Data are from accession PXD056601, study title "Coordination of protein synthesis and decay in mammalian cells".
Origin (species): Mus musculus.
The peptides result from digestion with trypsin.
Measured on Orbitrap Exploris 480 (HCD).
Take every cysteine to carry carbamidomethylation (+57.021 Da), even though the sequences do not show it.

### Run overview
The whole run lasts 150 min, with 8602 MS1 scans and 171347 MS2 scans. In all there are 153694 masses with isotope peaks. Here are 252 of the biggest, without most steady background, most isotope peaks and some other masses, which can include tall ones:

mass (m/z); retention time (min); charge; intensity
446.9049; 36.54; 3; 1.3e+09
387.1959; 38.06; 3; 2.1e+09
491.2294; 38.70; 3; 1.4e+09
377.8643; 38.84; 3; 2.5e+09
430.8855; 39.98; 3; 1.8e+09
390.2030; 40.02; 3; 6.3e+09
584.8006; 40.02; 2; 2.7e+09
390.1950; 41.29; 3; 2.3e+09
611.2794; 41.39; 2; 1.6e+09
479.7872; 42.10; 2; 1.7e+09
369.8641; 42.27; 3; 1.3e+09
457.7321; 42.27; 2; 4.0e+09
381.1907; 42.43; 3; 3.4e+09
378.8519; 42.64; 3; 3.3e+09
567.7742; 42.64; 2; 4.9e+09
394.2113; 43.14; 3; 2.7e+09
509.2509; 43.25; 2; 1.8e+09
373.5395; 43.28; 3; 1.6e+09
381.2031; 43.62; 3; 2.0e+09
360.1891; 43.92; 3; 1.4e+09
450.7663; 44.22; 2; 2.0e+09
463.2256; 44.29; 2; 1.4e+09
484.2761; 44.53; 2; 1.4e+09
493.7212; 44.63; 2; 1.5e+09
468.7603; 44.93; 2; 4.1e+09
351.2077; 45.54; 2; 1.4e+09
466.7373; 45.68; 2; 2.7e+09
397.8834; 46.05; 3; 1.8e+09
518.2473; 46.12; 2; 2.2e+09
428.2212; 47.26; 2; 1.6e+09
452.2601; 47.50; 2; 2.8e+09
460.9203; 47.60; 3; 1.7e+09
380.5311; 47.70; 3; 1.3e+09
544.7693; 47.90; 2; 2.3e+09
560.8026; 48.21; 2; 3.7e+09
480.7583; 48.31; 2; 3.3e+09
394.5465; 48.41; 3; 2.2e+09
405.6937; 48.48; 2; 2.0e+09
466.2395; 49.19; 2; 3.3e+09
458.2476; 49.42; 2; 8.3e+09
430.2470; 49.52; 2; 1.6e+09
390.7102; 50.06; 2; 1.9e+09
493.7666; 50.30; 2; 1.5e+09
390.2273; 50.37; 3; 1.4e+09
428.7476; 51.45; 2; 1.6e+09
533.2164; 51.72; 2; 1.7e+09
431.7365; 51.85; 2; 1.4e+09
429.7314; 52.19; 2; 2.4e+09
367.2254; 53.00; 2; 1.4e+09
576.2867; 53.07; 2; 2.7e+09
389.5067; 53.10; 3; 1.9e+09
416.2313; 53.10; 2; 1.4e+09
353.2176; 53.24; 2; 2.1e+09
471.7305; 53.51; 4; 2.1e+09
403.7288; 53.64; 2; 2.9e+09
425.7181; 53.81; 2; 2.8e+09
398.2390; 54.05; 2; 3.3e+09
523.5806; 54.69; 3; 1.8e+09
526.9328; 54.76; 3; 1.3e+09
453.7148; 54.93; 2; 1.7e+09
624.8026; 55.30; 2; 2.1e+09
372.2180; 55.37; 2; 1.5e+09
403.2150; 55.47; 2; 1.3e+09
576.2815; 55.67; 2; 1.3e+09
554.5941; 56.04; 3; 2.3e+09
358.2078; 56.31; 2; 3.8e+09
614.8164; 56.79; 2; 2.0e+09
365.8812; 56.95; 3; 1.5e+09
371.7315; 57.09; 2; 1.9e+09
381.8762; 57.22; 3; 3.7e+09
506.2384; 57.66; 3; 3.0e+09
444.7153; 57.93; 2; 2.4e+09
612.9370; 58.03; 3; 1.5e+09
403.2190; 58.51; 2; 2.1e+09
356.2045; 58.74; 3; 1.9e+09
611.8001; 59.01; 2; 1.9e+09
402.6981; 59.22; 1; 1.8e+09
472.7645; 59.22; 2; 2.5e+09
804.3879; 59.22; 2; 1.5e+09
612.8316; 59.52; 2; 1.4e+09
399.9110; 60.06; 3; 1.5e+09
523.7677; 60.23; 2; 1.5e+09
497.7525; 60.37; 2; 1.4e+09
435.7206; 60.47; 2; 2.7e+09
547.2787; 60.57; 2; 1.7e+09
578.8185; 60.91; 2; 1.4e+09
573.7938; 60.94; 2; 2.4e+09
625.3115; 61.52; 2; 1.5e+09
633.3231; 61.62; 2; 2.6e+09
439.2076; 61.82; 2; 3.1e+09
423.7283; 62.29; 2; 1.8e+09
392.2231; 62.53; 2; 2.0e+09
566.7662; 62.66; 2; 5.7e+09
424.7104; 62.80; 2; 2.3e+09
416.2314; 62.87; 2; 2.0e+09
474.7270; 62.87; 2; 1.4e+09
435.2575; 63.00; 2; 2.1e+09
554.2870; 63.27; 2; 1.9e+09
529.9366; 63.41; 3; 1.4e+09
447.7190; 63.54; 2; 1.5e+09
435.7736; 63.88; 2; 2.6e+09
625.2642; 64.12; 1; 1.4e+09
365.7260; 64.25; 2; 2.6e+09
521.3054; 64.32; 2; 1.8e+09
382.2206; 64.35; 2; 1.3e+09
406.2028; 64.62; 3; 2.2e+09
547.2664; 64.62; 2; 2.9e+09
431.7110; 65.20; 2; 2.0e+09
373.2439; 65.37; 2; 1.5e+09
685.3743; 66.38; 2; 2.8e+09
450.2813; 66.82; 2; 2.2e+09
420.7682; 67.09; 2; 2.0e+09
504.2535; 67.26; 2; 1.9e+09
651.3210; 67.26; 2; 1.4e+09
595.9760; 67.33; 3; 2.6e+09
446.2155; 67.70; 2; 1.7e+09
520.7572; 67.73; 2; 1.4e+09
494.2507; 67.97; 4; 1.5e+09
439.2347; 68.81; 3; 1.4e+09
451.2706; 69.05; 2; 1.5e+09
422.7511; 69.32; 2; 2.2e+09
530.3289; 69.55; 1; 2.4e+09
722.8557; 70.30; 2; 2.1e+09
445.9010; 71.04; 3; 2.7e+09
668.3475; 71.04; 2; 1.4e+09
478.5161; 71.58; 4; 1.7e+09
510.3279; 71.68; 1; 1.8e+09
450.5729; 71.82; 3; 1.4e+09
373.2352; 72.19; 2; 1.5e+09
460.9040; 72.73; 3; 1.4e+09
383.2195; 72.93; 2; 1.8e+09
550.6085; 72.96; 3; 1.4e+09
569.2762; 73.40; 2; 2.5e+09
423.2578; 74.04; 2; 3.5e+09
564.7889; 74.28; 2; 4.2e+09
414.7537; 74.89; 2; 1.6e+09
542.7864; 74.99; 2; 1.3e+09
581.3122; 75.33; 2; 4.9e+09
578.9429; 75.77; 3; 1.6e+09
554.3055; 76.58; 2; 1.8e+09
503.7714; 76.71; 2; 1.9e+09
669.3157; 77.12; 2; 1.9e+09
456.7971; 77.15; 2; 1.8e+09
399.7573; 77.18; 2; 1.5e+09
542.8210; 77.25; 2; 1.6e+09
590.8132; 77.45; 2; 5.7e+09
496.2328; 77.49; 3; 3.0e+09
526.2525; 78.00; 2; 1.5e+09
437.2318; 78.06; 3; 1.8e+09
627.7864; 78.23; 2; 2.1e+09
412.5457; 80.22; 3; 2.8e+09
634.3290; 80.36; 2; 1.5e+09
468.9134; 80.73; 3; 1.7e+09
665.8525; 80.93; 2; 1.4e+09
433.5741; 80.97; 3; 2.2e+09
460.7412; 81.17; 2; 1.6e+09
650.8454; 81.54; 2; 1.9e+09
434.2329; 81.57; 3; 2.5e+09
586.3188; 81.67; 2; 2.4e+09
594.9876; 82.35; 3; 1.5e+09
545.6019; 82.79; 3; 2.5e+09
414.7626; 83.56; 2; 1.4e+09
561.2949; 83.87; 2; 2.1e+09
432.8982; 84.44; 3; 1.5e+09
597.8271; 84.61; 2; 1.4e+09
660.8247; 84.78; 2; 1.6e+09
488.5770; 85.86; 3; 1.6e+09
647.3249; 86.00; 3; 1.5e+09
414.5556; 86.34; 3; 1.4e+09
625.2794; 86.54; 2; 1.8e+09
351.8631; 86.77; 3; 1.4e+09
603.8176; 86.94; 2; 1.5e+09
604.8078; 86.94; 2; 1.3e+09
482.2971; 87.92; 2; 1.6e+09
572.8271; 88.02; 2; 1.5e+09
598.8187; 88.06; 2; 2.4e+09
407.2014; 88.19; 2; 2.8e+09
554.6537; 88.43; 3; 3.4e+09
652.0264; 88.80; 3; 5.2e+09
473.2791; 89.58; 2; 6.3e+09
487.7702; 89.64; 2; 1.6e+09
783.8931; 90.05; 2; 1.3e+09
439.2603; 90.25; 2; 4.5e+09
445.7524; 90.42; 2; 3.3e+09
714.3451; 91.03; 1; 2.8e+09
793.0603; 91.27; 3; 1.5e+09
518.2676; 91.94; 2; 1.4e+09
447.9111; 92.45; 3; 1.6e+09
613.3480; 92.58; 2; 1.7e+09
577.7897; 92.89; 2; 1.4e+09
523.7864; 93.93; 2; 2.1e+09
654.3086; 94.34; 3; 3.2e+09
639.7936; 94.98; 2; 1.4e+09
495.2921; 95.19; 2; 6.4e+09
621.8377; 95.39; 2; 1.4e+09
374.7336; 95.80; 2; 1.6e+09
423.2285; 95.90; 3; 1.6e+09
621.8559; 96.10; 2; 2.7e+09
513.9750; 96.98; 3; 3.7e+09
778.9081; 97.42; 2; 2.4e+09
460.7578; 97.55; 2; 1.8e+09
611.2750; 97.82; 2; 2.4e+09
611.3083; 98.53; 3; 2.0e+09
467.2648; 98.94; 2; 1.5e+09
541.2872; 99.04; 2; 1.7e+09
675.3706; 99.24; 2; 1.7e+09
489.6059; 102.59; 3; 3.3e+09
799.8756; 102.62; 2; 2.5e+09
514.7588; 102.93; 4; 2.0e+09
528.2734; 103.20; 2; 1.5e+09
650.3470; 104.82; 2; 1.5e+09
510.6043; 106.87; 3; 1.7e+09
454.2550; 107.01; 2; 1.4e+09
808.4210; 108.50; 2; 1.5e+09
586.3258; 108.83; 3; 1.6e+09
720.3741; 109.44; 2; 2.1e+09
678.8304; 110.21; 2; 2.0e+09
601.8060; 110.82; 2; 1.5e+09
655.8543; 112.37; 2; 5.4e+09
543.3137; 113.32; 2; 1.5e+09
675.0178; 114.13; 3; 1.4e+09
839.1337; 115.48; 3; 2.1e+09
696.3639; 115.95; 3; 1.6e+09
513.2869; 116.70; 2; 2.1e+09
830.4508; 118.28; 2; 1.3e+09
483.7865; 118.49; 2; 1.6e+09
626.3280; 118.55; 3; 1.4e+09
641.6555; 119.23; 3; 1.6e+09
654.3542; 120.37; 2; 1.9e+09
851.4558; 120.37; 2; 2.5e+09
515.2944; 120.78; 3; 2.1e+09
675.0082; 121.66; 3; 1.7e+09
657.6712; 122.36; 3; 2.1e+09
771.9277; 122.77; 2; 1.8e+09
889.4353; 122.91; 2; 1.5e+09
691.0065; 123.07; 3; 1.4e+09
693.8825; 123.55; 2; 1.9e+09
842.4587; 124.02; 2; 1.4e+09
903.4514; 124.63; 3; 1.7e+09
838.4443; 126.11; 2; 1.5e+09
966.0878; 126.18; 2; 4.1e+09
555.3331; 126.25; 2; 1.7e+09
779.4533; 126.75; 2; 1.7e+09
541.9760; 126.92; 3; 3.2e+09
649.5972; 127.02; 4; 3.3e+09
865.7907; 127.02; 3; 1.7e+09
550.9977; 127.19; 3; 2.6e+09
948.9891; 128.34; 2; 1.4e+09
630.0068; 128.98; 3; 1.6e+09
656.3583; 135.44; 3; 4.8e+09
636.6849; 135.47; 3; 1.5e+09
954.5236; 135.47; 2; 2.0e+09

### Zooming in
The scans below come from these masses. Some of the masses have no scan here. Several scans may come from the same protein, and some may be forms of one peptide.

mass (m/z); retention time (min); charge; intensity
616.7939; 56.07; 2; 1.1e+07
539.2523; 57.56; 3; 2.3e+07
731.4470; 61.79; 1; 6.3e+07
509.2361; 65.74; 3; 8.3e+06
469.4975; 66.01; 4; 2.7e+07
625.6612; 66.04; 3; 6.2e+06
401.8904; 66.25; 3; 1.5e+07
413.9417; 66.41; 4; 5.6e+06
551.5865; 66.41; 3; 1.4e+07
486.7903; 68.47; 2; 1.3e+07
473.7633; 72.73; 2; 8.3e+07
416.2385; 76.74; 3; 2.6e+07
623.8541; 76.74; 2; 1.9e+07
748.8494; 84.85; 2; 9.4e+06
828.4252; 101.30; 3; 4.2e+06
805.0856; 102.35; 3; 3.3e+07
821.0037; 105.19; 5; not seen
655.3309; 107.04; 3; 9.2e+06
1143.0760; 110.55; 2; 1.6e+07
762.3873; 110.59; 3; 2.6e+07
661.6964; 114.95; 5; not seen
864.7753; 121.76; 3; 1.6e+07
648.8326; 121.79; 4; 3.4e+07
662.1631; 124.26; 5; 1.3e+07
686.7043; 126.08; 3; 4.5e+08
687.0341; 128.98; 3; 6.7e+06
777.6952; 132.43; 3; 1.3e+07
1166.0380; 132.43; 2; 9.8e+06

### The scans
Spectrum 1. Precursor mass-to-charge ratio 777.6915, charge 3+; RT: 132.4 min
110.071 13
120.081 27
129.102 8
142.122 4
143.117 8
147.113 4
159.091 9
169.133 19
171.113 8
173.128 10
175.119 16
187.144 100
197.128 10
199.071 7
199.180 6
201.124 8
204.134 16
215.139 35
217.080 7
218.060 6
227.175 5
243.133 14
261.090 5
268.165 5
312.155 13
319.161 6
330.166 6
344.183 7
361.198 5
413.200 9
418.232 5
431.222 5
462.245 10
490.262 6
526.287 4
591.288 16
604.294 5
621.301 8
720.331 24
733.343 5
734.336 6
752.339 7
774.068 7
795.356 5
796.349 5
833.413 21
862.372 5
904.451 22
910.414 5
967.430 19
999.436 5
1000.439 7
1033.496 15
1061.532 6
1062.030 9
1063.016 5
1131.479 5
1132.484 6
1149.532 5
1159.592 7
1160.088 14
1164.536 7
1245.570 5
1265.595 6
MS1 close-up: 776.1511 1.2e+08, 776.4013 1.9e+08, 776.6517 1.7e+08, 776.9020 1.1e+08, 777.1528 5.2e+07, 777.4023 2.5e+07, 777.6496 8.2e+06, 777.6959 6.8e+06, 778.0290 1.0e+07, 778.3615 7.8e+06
Identified fragments: 175.119 y1, 361.198 y2, 462.245 y3, 591.288 y4, 720.331 y5, 833.413 y6, 904.451 y7, 1033.496 y8, 1164.536 y9, 171.113 b2, 1149.532 b10-18, 143.117 a2, 120.081 imm F, 159.091 imm W
Sequence: VASNPYTWFTMEALEETWR (confidence 0.90)
Probably mixed in: TIESILEPVAQQISHLVIMHEEGEVDGK (4+, m/z 776.15): 147.113 y1, 204.134 y2, 215.139 b2, 319.161 y3, 344.183 b3, 418.232 y4, 604.294 y6, 999.436 y9

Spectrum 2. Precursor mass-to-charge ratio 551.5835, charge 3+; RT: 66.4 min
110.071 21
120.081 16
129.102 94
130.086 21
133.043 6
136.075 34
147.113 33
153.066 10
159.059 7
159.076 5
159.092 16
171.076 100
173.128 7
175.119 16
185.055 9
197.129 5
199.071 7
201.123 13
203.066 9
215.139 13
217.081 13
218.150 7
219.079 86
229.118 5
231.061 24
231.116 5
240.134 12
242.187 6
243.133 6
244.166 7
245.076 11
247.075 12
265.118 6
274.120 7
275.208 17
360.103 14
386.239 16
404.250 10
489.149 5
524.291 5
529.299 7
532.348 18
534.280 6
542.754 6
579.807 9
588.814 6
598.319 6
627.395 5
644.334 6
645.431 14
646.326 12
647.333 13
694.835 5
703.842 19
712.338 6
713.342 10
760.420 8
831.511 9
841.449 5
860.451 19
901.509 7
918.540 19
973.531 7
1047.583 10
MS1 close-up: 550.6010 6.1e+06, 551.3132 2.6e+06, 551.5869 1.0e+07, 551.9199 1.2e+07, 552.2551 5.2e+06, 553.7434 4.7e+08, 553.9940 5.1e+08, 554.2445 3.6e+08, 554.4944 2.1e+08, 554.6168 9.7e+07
Identified fragments: 147.113 y1, 275.208 y2, 404.250 y3, 532.348 y4, 645.431 y5, 831.511 y6, 918.540 y7, 1047.583 y8, 524.291 y8^2+, 588.814 y9^2+, 646.326 y10^2+, 703.842 y11^2+, 247.075 b2, 129.102 y1-18, 130.086 y1-17, 386.239 y3-18, 901.509 y7-17, 579.807 y9-18^2+, 694.835 y11-18^2+, 219.079 a2, 360.103 int(DDE), 489.149 int(DDEE), 159.092 imm W
Sequence: DMDDEESWIKEKK (confidence 0.90)

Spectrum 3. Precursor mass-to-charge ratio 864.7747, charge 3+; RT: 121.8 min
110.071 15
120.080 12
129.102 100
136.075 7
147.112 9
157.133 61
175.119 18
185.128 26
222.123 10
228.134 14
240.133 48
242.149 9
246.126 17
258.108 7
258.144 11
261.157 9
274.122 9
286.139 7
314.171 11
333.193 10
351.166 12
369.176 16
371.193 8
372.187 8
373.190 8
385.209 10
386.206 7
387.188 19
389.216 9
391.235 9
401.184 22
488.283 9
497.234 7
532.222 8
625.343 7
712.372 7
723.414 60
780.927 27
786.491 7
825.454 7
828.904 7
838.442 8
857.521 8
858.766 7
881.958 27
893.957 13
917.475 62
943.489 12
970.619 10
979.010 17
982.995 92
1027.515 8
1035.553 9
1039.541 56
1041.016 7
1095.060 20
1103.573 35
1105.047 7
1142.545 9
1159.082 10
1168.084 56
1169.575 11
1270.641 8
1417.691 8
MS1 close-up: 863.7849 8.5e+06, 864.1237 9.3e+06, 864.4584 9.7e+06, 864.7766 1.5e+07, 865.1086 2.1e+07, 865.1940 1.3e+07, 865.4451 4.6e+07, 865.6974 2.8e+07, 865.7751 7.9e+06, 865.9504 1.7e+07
Identified fragments: 175.119 y1, 857.521 y8, 723.414 y13^2+, 780.927 y14^2+, 838.442 y15^2+, 881.958 y16^2+, 917.475 y17^2+, 982.995 y18^2+, 1039.541 y19^2+, 1103.573 y20^2+, 1168.084 y21^2+, 258.144 b2, 387.188 b3, 1095.060 y20-17^2+, 1159.082 y21-18^2+, 240.133 b2-18, 369.176 b3-18, 497.234 b4-18, 858.766 precursor-18^3+, 228.134 int(VQ), 242.149 int(QL), 258.108 int(EQ), 371.193 int(EQL), 373.190 int(QLM), 386.206 int(KEQ), 120.080 imm F
Sequence: EKEQLMASDDFGRDLASVQALLR (confidence 0.99)
Probably mixed in: AIEALKEFNEDGALAVLQQFKDSDLSHVQNK (4+, m/z 865.19): 147.112 y1, 185.128 b2, 261.157 y2, 314.171 b3, 385.209 b4, 389.216 y3, 488.283 y4, 625.343 y5, 712.372 y6, 825.454 y7, 1027.515 y9, 1142.545 y10, 1270.641 y11

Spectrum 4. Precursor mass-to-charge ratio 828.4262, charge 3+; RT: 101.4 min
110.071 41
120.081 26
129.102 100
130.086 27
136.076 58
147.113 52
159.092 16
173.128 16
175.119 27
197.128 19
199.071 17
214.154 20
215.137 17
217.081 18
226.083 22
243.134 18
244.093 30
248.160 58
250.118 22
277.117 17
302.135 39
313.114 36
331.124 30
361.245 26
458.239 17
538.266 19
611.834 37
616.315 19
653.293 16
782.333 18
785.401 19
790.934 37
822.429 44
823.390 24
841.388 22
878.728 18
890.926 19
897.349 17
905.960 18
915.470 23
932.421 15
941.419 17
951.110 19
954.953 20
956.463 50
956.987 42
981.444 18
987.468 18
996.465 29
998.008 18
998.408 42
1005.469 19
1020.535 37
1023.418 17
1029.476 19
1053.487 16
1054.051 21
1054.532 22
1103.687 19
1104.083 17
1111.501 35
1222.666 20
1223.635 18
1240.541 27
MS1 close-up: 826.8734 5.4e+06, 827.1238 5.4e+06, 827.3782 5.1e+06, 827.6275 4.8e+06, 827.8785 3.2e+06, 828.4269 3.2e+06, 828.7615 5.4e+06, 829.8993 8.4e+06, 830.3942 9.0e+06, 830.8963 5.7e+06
Identified fragments: 147.113 y1, 248.160 y2, 361.245 y3, 790.934 y14^2+, 905.960 y16^2+, 1020.535 y18^2+, 244.093 b2, 331.124 b3, 841.388 b15^2+, 890.926 b16^2+, 954.953 b17^2+, 1005.469 b18^2+, 129.102 y1-18, 130.086 y1-17, 226.083 b2-18, 313.114 b3-18, 996.465 b18-18^2+, 822.429 precursor-18^3+, 136.076 imm Y
Sequence: ENSLKTDDYGRDLSSVQTLLTK (confidence 0.99)

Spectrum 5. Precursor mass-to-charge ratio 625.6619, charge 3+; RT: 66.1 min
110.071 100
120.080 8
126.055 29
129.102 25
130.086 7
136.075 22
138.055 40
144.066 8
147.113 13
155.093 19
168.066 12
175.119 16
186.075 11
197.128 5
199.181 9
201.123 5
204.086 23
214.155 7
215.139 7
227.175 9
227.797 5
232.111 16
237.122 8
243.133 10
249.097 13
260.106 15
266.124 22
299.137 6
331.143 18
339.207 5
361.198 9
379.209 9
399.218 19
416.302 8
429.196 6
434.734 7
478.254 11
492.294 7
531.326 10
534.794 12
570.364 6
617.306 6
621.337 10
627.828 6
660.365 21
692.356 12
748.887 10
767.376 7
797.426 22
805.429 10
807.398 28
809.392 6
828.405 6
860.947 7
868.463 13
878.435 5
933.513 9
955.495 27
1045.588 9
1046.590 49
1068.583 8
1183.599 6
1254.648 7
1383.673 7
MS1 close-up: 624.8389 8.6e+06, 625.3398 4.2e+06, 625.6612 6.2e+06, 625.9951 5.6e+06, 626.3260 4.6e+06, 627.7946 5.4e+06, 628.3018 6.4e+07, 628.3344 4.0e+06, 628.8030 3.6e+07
Identified fragments: 147.113 y1, 416.302 y3, 531.326 y4, 660.365 y5, 797.426 y6, 399.218 y6^2+, 868.463 y7, 434.734 y7^2+, 955.495 y8, 478.254 y8^2+, 1068.583 y9, 534.794 y9^2+, 1183.599 y10, 1254.648 y11, 627.828 y11^2+, 1383.673 y12, 692.356 y12^2+, 748.887 y13^2+, 805.429 y14^2+, 266.124 b2, 379.209 b3, 492.294 b4, 621.337 b5, 807.398 b7, 129.102 y1-18, 130.086 y1-17, 860.947 y15-17^2+, 249.097 b2-17, 361.198 b3-18, 199.181 int(LL-28), 201.123 int(IS), 215.139 int(LE-28), 227.175 int(LL), 243.133 int(LE), 429.196 int(LEAD), 110.071 imm H
Sequence: HQLLEADISAHEDRLK (confidence 0.99)

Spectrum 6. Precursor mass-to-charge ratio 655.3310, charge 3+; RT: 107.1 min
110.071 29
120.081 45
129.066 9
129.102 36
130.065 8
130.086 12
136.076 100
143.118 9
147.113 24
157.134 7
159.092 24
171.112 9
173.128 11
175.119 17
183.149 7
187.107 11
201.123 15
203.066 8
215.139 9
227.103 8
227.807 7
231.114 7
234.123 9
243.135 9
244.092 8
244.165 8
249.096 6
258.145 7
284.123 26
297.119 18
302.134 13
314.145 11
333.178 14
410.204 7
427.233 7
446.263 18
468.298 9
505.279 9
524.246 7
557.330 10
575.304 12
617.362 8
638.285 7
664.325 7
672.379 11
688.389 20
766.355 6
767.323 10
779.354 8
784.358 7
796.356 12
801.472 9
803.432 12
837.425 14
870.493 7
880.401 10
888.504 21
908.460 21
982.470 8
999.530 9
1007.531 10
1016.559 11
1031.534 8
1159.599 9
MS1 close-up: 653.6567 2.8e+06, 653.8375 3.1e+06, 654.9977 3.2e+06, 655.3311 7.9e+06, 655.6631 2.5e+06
Identified fragments: 147.113 y1, 333.178 y3, 446.263 y4, 575.304 y5, 688.389 y6, 801.472 y7, 888.504 y8, 1016.559 y9, 314.145 b3, 427.233 b4, 784.358 b7, 129.102 y1-18, 130.086 y1-17, 258.145 y2-18, 130.065 y2-17^2+, 870.493 y8-18, 999.530 y9-17, 297.119 b3-17, 410.204 b4-17, 524.246 b5-18, 638.285 b6-18, 766.355 b7-18, 143.118 int(LG-28), 171.112 int(LG), 173.128 int(SL-28), 201.123 int(SL), 215.139 int(LE-28), 243.135 int(LE), 136.076 imm Y
Sequence: QGQIDNQYQSLLELGEK with an M+1 precursor (confidence 0.90)

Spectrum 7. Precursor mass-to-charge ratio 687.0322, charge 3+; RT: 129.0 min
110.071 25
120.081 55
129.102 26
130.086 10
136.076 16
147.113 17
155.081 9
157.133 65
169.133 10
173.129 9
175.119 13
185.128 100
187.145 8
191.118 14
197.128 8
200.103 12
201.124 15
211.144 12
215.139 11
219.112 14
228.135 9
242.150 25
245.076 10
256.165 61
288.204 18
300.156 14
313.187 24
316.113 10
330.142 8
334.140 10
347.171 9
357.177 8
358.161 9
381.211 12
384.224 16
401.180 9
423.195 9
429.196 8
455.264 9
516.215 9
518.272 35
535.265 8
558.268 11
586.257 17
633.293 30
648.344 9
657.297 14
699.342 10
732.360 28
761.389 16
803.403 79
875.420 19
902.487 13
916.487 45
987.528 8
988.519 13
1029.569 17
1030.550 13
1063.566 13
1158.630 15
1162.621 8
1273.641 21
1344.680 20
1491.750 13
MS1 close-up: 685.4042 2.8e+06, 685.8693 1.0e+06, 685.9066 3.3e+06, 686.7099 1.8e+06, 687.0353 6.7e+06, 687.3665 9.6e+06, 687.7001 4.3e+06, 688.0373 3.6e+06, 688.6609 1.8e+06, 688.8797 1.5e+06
Identified fragments: 147.113 y1, 381.211 y3, 518.272 y4, 633.293 y5, 732.360 y6, 803.403 y7, 916.487 y8, 1029.569 y9, 1273.641 y11, 1344.680 y12, 1491.750 y13, 185.128 b2, 256.165 b3, 129.102 y1-18, 130.086 y1-17, 201.124 y2-17, 157.133 a2, 191.118 int(AF-28), 200.103 int(QA), 219.112 int(AF), 242.150 int(LQ), 245.076 int(DQ(deam)), 313.187 int(ALQ), 316.113 int(ADQ(deam)), 334.140 int(FAD), 347.171 int(QAF), 358.161 int(DQ(deam)L), 384.224 int(AALQ), 423.195 int(AVDH), 429.196 int(ADQ(deam)L), 110.071 imm H, 120.081 imm F, 136.076 imm Y
Sequence: IAALQAFADQ(deam)LIAVDHYAK (confidence 0.98)

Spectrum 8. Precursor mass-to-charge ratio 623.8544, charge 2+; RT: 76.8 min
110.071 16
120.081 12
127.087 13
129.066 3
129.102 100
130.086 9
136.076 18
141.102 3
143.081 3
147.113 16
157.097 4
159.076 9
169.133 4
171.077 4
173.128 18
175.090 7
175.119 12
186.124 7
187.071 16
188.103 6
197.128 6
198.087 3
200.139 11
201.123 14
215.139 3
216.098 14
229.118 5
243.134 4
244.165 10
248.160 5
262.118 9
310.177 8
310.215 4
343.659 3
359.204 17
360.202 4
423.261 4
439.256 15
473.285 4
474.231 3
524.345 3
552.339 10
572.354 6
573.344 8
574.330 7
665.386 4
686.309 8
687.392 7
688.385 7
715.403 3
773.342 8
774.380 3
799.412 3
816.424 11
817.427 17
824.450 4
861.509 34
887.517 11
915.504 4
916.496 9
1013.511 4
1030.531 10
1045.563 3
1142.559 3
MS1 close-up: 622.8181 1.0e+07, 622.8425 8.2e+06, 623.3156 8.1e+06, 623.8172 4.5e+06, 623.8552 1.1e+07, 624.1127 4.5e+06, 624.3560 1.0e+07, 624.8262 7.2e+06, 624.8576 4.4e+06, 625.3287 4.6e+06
Identified fragments: 147.113 y1, 310.177 y2, 423.261 y3, 665.386 y5, 861.509 y7, 187.071 b2, 824.450 b8, 129.102 y1-18, 130.086 y1-17, 159.076 a2, 136.076 imm Y
Sequence: DAAKPVIELYK (confidence 0.99)

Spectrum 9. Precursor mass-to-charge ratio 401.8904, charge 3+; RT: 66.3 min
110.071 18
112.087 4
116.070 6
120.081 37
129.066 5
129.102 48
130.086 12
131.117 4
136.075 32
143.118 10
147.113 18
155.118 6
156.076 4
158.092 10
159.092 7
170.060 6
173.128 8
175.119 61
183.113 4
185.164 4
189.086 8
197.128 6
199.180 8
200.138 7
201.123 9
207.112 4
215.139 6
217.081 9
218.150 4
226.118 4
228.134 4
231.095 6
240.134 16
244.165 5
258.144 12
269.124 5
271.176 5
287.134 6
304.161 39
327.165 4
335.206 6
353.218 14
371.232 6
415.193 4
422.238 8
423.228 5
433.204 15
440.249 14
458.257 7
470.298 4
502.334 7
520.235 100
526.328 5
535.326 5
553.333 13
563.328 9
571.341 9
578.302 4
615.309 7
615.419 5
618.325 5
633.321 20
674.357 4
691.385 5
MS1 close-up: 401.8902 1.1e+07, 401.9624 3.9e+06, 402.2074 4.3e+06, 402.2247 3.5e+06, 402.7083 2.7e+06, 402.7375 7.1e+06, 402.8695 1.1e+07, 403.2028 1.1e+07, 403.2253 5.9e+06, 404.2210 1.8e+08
Identified fragments: 175.119 y1, 304.161 y2, 433.204 y3, 520.235 y4, 633.321 y5, 258.144 b2, 371.232 b3, 458.257 b4, 571.341 b5, 158.092 y1-17, 287.134 y2-17, 415.193 y3-18, 615.309 y5-18, 240.134 b2-18, 353.218 b3-18, 440.249 b4-18, 553.333 b5-18, 173.128 int(LS-28), 183.113 int(LS-18), 189.086 int(SE-28), 201.123 int(LS), 217.081 int(SE), 112.087 imm R-17
Sequence: EKLSILSEER (confidence 0.99)

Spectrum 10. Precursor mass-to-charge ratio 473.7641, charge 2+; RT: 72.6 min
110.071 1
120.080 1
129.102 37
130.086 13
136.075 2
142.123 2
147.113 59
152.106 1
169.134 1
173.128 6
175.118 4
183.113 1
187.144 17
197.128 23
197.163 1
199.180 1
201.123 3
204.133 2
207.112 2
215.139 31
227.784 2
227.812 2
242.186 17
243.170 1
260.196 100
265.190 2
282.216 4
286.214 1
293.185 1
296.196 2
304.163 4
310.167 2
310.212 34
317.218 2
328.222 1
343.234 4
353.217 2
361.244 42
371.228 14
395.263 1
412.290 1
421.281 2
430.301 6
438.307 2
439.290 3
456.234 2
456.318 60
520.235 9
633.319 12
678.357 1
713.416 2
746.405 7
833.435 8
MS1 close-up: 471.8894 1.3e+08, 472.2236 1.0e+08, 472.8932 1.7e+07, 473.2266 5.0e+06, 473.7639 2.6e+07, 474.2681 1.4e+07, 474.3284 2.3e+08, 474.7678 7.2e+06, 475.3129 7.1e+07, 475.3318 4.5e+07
Relative to scan 9, the neutral mass is about 257.14 Da lighter. The peaks in common include that scan's y1, y2, y4 and y5. Shifted by that mass: scan 9's b4 to 201.123 (b2 here).
Identified fragments: 175.118 y1, 304.163 y2, 520.235 y4, 633.319 y5, 746.405 y6, 833.435 y7, 201.123 b2, 183.113 b2-18, 296.196 b3-18, 173.128 a2, 286.214 a3
Sequence: LSILSEER (confidence 0.90)

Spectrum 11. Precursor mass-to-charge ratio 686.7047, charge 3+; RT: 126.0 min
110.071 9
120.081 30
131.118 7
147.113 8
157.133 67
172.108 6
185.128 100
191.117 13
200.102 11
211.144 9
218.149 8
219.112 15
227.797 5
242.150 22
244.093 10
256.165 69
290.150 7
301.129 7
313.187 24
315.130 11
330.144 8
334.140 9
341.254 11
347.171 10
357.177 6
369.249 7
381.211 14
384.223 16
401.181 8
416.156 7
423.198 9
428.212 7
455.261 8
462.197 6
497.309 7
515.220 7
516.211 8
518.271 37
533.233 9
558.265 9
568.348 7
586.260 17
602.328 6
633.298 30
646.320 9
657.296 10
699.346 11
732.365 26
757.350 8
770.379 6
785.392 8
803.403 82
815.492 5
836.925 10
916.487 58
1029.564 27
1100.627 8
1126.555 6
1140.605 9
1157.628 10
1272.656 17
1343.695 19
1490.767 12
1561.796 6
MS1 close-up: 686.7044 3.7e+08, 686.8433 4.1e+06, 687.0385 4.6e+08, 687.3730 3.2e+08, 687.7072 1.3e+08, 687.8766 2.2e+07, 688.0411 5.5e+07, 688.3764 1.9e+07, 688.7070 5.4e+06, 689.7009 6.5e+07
Compared with scan 7, this peptide measures about 0.98 Da lighter. Recurring here: that scan's y1, y3, y4, y5, y6, y7, y8 and y9. Shifted by that mass: that scan's y11 to 1272.656, y12 to 1343.695, y13 to 1490.767.
Identified fragments: 147.113 y1, 218.149 y2, 381.211 y3, 518.271 y4, 633.298 y5, 732.365 y6, 803.403 y7, 916.487 y8, 1029.564 y9, 1157.628 y10, 1272.656 y11, 1343.695 y12, 1490.767 y13, 1561.796 y14, 185.128 b2, 256.165 b3, 369.249 b4, 497.309 b5, 568.348 b6, 785.392 y7-18, 1140.605 y10-17, 836.925 y15-17^2+, 157.133 a2, 341.254 a4, 172.108 int(QA-28), 191.117 int(AF-28), 200.102 int(QA), 219.112 int(AF), 242.150 int(LQ), 244.093 int(DQ), 290.150 int(AFA), 301.129 int(HY), 313.187 int(ALQ), 315.130 int(ADQ), 334.140 int(FAD), 347.171 int(QAF), 357.177 int(DQL), 384.223 int(AALQ), 416.156 int(DHY), 423.198 int(AVDH), 428.212 int(ADQL), 462.197 int(FADQ), 515.220 int(VDHY), 110.071 imm H, 120.081 imm F
Sequence: IAALQAFADQLIAVDHYAK (confidence 0.99)

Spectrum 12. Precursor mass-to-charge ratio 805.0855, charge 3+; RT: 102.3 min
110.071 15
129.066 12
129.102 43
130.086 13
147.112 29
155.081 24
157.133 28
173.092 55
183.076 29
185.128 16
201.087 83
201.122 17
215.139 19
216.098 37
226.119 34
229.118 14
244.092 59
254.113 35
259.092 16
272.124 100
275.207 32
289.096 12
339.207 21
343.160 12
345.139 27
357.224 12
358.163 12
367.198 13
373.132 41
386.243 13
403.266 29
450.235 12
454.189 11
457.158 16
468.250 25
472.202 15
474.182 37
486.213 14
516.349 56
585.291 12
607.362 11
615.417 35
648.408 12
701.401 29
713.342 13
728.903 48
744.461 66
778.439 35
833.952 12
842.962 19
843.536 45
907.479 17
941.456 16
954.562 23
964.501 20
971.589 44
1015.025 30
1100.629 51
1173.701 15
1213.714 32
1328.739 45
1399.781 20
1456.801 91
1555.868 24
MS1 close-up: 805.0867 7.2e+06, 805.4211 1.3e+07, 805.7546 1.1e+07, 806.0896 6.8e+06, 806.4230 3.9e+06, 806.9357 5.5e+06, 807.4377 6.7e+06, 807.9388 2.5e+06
Identified fragments: 147.112 y1, 275.207 y2, 403.266 y3, 516.349 y4, 615.417 y5, 744.461 y6, 843.536 y7, 971.589 y8, 1100.629 y9, 1213.714 y10, 607.362 y10^2+, 1328.739 y11, 1399.781 y12, 1456.801 y13, 728.903 y13^2+, 1555.868 y14, 778.439 y14^2+, 842.962 y15^2+, 907.479 y16^2+, 964.501 y17^2+, 1015.025 y18^2+, 201.087 b2, 272.124 b3, 129.102 y1-18, 130.086 y1-17, 386.243 y3-17, 954.562 y8-17, 833.952 y15-18^2+, 183.076 b2-18, 254.113 b3-18, 367.198 b4-18, 173.092 a2, 129.066 int(GA), 157.133 int(AL-28), 185.128 int(AL), 201.122 int(EV-28), 215.139 int(LT), 216.098 int(TN), 229.118 int(EV), 244.092 int(NE), 259.092 int(EE), 343.160 int(VGAD), 345.139 int(TNE), 358.163 int(EEV), 373.132 int(NEE), 472.202 int(NEEV), 474.182 int(TNEE)
Sequence: EAALTNEEVGADLEQVEVLQKK (confidence 0.99)

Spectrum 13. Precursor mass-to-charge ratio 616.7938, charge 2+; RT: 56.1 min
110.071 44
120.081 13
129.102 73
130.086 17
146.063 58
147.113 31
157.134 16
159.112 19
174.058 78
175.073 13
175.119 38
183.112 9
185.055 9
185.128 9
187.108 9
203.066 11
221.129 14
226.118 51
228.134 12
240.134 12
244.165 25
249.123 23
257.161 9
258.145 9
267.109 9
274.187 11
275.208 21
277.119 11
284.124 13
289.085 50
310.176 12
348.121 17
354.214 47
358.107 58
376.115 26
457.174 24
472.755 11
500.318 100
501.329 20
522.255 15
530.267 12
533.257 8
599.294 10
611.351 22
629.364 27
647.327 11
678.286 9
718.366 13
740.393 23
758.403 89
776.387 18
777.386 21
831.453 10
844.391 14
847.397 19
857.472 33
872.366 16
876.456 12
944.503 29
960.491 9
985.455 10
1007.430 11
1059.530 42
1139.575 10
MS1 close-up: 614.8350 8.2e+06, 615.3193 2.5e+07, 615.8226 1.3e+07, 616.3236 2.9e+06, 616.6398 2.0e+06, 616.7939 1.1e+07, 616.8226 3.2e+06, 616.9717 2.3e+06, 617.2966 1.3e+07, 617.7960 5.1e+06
Identified fragments: 147.113 y1, 275.208 y2, 500.318 y4, 629.364 y5, 758.403 y6, 857.472 y7, 944.503 y8, 472.755 y8^2+, 1059.530 y9, 530.267 y9^2+, 174.058 b1, 289.085 b2, 376.115 b3, 129.102 y1-18, 130.086 y1-17, 611.351 y5-18, 740.393 y6-18, 358.107 b3-18, 457.174 b4-18, 146.063 a1, 348.121 a3, 159.112 int(SV-28), 175.073 int(DS-28), 185.055 int(DS-18), 187.108 int(SV), 203.066 int(DS), 226.118 int(PQ), 257.161 int(QK), 354.214 int(PQK)
Sequence: (ac)-MDSVEEPQKK (confidence 0.99)

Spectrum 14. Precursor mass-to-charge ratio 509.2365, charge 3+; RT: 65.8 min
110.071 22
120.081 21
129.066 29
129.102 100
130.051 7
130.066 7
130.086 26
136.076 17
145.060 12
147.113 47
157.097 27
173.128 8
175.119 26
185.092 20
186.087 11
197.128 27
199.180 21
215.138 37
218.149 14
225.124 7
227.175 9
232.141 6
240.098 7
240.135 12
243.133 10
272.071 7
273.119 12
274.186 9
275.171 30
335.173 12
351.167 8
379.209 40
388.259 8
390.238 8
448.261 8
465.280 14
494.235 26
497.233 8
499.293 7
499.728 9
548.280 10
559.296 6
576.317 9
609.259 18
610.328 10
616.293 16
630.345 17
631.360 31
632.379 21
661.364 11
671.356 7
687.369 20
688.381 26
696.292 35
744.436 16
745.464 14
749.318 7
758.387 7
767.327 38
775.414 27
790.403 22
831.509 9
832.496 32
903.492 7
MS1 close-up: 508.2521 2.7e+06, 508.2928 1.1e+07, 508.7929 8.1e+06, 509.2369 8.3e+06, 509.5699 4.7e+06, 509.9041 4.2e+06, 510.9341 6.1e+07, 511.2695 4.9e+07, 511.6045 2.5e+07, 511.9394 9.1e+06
Identified fragments: 175.119 y1, 232.141 y2, 379.209 y3, 494.235 y4, 609.259 y5, 696.292 y6, 767.327 y7, 749.318 y7-18, 240.135 b2-18, 185.092 b3-18^2+, 497.233 b4-18, 610.328 b5-18, 120.081 imm F
Sequence: EKEQLMASDDFGR (confidence 0.99)
Probably mixed in: EIAQQLGMK (2+, m/z 509.27): 147.113 y1, 243.133 b2, 335.173 y3, 448.261 y4, 576.317 y5, 775.414 y7

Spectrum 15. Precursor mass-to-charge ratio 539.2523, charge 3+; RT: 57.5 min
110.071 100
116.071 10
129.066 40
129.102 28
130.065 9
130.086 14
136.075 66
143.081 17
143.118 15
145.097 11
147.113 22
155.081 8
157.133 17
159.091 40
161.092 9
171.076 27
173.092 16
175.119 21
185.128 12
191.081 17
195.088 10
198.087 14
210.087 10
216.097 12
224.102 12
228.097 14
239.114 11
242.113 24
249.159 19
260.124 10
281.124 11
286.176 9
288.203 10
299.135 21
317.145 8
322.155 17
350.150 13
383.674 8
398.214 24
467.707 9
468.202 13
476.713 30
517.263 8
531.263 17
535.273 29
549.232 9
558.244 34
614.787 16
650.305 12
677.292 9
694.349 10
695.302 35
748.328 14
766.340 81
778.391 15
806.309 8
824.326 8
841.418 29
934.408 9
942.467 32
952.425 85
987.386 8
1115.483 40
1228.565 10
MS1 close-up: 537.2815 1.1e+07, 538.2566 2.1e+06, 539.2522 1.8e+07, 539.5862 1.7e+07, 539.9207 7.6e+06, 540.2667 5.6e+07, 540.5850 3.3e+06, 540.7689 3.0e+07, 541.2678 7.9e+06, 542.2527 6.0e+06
Identified fragments: 147.113 y1, 398.214 y4, 535.273 y5, 695.302 y6, 766.340 y7, 383.674 y7^2+, 952.425 y8, 476.713 y8^2+, 1115.483 y9, 558.244 y9^2+, 1228.565 y10, 614.787 y10^2+, 650.305 y11^2+, 129.066 b2, 216.097 b3, 317.145 b4, 129.102 y1-18, 130.086 y1-17, 468.202 y8-17^2+, 198.087 b3-18, 299.135 b4-18, 145.097 int(TA-28), 155.081 int(TA-18), 157.133 int(AL-28), 173.092 int(TA), 185.128 int(AL), 195.088 int(HG), 242.113 int(STA-18), 260.124 int(STA), 286.176 int(TAL), 322.155 int(YW-28), 350.150 int(YW), 110.071 imm H, 136.075 imm Y, 159.091 imm W
Sequence: AGSTALYWACHGGHK (confidence 0.99)

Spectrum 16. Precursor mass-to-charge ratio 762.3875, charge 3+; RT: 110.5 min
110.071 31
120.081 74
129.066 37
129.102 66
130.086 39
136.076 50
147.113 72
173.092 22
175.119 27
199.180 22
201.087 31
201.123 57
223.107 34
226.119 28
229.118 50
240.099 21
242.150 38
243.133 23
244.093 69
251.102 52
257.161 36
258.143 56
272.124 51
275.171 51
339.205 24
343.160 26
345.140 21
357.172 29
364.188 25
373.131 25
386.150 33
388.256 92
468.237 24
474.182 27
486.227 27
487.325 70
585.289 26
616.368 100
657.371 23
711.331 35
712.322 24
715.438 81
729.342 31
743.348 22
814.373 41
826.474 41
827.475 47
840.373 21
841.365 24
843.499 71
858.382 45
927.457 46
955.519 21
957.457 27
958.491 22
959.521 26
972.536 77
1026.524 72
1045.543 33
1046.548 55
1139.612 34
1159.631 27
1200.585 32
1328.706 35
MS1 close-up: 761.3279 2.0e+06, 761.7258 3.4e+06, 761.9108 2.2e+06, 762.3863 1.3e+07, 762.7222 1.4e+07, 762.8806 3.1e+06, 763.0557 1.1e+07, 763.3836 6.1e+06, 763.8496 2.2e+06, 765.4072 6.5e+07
Relative to scan 12, this peptide measures about 128.09 Da lighter. The peaks in common include scan 12's b2, b3 and y1. Moved by the same mass: that scan's y3 to 275.171 (y2 here), y4 to 388.256 (y3 here), y5 to 487.325 (y4 here), y6 to 616.368 (y5 here), y7 to 715.438 (y6 here).
Identified fragments: 147.113 y1, 275.171 y2, 388.256 y3, 487.325 y4, 616.368 y5, 715.438 y6, 843.499 y7, 972.536 y8, 1328.706 y12, 201.087 b2, 272.124 b3, 729.342 b7, 858.382 b8, 957.457 b9, 129.102 y1-18, 130.086 y1-17, 257.161 y2-18, 258.143 y2-17, 826.474 y7-17, 955.519 y8-17, 711.331 b7-18, 712.322 b7-17, 840.373 b8-18, 841.365 b8-17, 173.092 a2, 129.066 int(GA), 201.123 int(EV-28), 229.118 int(EV), 242.150 int(LQ), 243.133 int(LE), 244.093 int(NE), 343.160 int(VGAD), 345.140 int(TNE), 474.182 int(TNEE)
Sequence: EAALTNEEVGADLEQVEVLQK (confidence 0.99)
Probably mixed in: SYLLSMGIANPVTR (2+, m/z 761.41): 175.119 y1, 251.102 b2, 364.188 b3, 657.371 y6, 827.475 y8, 1045.543 y10

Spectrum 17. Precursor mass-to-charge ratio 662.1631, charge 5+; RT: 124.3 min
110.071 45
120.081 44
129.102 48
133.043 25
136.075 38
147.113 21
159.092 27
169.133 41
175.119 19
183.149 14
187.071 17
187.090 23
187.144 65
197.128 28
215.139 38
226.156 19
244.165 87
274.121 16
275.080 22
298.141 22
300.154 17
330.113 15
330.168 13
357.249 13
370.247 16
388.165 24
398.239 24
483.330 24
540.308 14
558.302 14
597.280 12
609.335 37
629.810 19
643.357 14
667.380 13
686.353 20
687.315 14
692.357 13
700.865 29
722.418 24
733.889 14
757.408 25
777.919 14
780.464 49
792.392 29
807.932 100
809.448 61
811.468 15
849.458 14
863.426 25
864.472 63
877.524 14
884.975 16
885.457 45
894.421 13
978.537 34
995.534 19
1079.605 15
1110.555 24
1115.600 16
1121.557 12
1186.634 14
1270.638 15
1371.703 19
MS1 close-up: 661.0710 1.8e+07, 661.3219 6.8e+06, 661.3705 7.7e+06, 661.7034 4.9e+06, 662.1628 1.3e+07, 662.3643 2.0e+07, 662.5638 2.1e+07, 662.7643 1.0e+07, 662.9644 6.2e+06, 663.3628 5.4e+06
Identified fragments: 147.113 y1, 244.165 y2, 357.249 y3, 978.537 y8, 1115.600 y9, 558.302 y9^2+, 1186.634 y10, 643.357 y11^2+, 700.865 y12^2+, 757.408 y13^2+, 807.932 y14^2+, 864.472 y15^2+, 370.247 b3, 483.330 b4, 780.464 b7, 1079.605 b10, 540.308 b10^2+, 733.889 b13^2+, 129.102 y1-18, 226.156 y2-18, 692.357 y12-17^2+, 298.141 int(PAE), 300.154 int(EIG), 330.168 int(TLD), 388.165 int(LCN), 110.071 imm H, 133.043 imm C(cam)
Sequence: IKQLPAEIGELCNLITLDVAHNQLEHLPK (confidence 0.99)

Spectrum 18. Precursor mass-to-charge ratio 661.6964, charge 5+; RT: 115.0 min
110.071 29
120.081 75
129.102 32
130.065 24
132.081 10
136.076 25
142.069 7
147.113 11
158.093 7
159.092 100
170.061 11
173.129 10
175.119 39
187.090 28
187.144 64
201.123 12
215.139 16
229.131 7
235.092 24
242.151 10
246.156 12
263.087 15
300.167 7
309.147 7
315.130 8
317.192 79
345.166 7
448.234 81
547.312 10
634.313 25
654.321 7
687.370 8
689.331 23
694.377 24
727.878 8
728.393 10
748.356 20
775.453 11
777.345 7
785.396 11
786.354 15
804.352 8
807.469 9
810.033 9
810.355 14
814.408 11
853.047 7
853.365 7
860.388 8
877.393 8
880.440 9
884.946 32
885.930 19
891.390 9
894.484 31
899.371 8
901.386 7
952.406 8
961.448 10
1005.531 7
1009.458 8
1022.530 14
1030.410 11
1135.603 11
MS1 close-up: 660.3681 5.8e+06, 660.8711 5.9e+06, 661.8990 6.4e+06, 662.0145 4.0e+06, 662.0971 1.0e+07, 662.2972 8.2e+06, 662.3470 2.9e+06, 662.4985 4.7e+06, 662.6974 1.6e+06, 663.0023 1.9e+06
Identified fragments: 175.119 y1, 246.156 y2, 317.192 y3, 448.234 y4, 634.313 y5, 748.356 y6, 877.393 y7, 263.087 b2, 901.386 b7, 1030.410 b8, 786.354 b18^3+, 810.033 b19^3+, 853.047 b20^3+, 158.093 y1-17, 229.131 y2-17, 300.167 y3-17, 309.147 y5-17^2+, 860.388 y7-17, 952.406 y15-17^2+, 961.448 b15-18^2+, 235.092 a2, 242.151 int(LQ), 315.130 int(AEN), 110.071 imm H, 120.081 imm F, 159.092 imm W
Sequence: MMLDHCLELQLFHRDCEQAENWMAAR (confidence 0.90)

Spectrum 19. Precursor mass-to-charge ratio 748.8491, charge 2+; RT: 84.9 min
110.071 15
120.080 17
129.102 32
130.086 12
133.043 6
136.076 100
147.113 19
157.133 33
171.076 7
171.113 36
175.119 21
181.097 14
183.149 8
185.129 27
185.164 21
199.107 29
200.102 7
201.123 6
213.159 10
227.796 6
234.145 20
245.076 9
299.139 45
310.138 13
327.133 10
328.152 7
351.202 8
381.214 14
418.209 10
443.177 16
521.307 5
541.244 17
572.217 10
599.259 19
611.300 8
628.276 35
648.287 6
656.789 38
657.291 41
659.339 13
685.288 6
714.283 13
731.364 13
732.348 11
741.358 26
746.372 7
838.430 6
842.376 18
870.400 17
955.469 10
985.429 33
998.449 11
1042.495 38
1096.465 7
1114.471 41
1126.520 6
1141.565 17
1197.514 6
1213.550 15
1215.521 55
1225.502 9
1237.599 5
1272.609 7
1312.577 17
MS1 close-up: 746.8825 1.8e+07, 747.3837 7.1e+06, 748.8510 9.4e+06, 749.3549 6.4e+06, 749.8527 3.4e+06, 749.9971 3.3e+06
Identified fragments: 147.113 y1, 234.145 y2, 381.214 y3, 541.244 y4, 628.276 y5, 741.358 y6, 870.400 y7, 985.429 y8, 1114.471 y9, 1215.521 y10, 1312.577 y11, 656.789 y11^2+, 185.129 b2, 129.102 y1-18, 130.086 y1-17, 1096.465 y9-18, 1197.514 y10-18, 599.259 y10-18^2+, 157.133 a2, 310.138 int(PTE-18), 328.152 int(PTE), 443.177 int(PTED), 572.217 int(PTEDE), 120.080 imm F, 133.043 imm C(cam), 657.291 y11^2+ iso1
Sequence: LAPTEDELSCFSK (confidence 0.99)
Probably mixed in: YYTSASGDEMVSLKDYCTR (3+, m/z 749.33): 175.119 y1, 327.133 b2, 714.283 y5, 842.376 y6, 955.469 y7, 1042.495 y8, 1141.565 y9, 1272.609 y10

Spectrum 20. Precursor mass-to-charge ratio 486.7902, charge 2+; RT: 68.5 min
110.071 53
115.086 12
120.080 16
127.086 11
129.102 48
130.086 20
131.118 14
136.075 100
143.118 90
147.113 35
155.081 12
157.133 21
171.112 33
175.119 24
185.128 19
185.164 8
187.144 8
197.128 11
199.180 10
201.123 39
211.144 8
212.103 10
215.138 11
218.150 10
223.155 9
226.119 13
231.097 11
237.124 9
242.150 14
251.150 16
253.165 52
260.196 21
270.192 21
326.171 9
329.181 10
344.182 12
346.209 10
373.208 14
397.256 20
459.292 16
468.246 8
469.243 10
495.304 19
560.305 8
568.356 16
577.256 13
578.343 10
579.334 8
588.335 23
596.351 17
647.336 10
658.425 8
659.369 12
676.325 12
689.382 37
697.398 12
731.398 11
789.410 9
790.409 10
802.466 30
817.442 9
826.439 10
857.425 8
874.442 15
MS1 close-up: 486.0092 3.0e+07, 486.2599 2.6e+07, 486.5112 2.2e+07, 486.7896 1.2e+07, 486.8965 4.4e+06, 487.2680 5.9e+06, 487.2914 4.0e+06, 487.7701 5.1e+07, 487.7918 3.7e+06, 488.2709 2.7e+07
Identified fragments: 147.113 y1, 218.150 y2, 346.209 y3, 459.292 y4, 588.335 y5, 689.382 y6, 802.466 y7, 171.112 b2, 129.102 y1-18, 130.086 y1-17, 201.123 y2-17, 329.181 y3-17, 143.118 a2, 326.171 int(LTE-18), 344.182 int(LTE)
Sequence: AVLTELQAK (confidence 0.99)
Probably mixed in: LRPQTYDLQESNVHLK (4+, m/z 486.01): 260.196 y2, 270.192 b2, 397.256 y3, 495.304 b4, 596.351 b5, 697.398 y6, 826.439 y7, 874.442 b7

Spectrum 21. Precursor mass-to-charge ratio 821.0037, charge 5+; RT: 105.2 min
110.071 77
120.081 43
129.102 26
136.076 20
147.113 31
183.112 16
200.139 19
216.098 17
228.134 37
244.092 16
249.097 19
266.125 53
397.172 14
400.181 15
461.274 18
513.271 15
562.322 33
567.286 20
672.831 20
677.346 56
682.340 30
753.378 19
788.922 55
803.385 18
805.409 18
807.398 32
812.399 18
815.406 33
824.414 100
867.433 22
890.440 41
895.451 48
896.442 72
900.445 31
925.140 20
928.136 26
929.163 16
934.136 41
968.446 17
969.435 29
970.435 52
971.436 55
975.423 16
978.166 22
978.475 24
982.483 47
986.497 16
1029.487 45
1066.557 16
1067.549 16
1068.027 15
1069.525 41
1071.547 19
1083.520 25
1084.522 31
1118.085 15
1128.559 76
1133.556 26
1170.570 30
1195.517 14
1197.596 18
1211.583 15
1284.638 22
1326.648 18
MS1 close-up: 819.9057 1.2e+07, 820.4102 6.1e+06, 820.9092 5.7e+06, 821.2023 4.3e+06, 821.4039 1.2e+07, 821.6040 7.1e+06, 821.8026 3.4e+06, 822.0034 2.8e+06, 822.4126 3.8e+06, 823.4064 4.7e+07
Relative to scan 5, the neutral mass is about 2226.02 Da heavier. Recurring here: that scan's b2, b7 and y1.
Identified fragments: 147.113 y1, 461.274 y4, 562.322 y5, 677.346 y6, 824.414 y7, 895.451 y8, 982.483 y9, 1069.525 y10, 1170.570 y11, 266.125 b2, 807.398 b7, 672.831 b12^2+, 986.497 b17^2+, 805.409 b21^3+, 867.433 b23^3+, 896.442 b24^3+, 934.136 b25^3+, 129.102 y1-18, 249.097 b2-17, 1197.596 b11-18, 1326.648 b12-18, 216.098 int(SQ), 110.071 imm H, 120.081 imm F
Sequence: HQLLEADISAHEDRLKDLNSQADSLMTSSAFDTSQVK (confidence 0.90)
Probably mixed in: LNEGVVEFASYGDLK (2+, m/z 820.91): 228.134 b2, 513.271 b5, 682.340 y6, 753.378 y7, 900.445 y8, 1029.487 y9, 1128.559 y10

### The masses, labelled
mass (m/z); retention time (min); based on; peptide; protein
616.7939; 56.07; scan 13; (ac)-MDSVEEPQKK; Atf7ip
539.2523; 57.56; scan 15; AGSTALYWACHGGHK; Ostf1
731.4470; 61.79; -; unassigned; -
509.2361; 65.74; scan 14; EKEQLMASDDFGR; Sptan1
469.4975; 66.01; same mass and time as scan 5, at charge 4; HQLLEADISAHEDRLK; Sptan1
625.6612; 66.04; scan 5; HQLLEADISAHEDRLK; Sptan1
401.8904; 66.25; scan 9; EKLSILSEER; Sptan1
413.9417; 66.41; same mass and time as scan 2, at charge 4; DMDDEESWIKEKK; Sptan1
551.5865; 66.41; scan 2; DMDDEESWIKEKK; Sptan1
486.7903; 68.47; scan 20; AVLTELQAK; Atf7ip
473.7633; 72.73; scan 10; LSILSEER; Sptan1
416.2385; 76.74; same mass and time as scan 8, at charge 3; DAAKPVIELYK; Ak4
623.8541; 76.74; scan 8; DAAKPVIELYK; Ak4
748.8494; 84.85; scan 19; LAPTEDELSCFSK; Atf7ip
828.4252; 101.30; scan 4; ENSLKTDDYGRDLSSVQTLLTK; Sptan1
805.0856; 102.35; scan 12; EAALTNEEVGADLEQVEVLQKK; Sptan1
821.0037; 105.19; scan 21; HQLLEADISAHEDRLKDLNSQADSLMTSSAFDTSQVK; Sptan1
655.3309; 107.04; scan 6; QGQIDNQYQSLLELGEK with an M+1 precursor; a variant or close relative of Sptan1
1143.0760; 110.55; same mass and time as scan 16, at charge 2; EAALTNEEVGADLEQVEVLQK; Sptan1
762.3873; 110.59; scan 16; EAALTNEEVGADLEQVEVLQK; Sptan1
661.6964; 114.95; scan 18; MMLDHCLELQLFHRDCEQAENWMAAR; Sptan1
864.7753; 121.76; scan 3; EKEQLMASDDFGRDLASVQALLR; Sptan1
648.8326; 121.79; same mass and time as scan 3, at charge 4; EKEQLMASDDFGRDLASVQALLR; Sptan1
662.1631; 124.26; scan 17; IKQLPAEIGELCNLITLDVAHNQLEHLPK; Shoc2
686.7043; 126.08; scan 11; IAALQAFADQLIAVDHYAK; Sptan1
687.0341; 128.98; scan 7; IAALQAFADQ(deam)LIAVDHYAK; Sptan1
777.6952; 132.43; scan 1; VASNPYTWFTMEALEETWR; Sptan1
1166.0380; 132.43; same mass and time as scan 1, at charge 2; VASNPYTWFTMEALEETWR; Sptan1

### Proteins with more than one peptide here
- Scans 1, 2, 3, 4, 5, 6, 7, 9, 10, 11, 12, 14, 16, 18 and 21: 14 peptides of Spectrin alpha chain, non-erythrocytic 1 (Sptan1, P16546) or of its close relatives.
- Scans 13, 19 and 20: 3 peptides of Activating transcription factor 7-interacting protein 1 (Atf7ip, Q7TT18). These scans cover residues 1-10, 480-492 and 671-679 of its 1306 residues.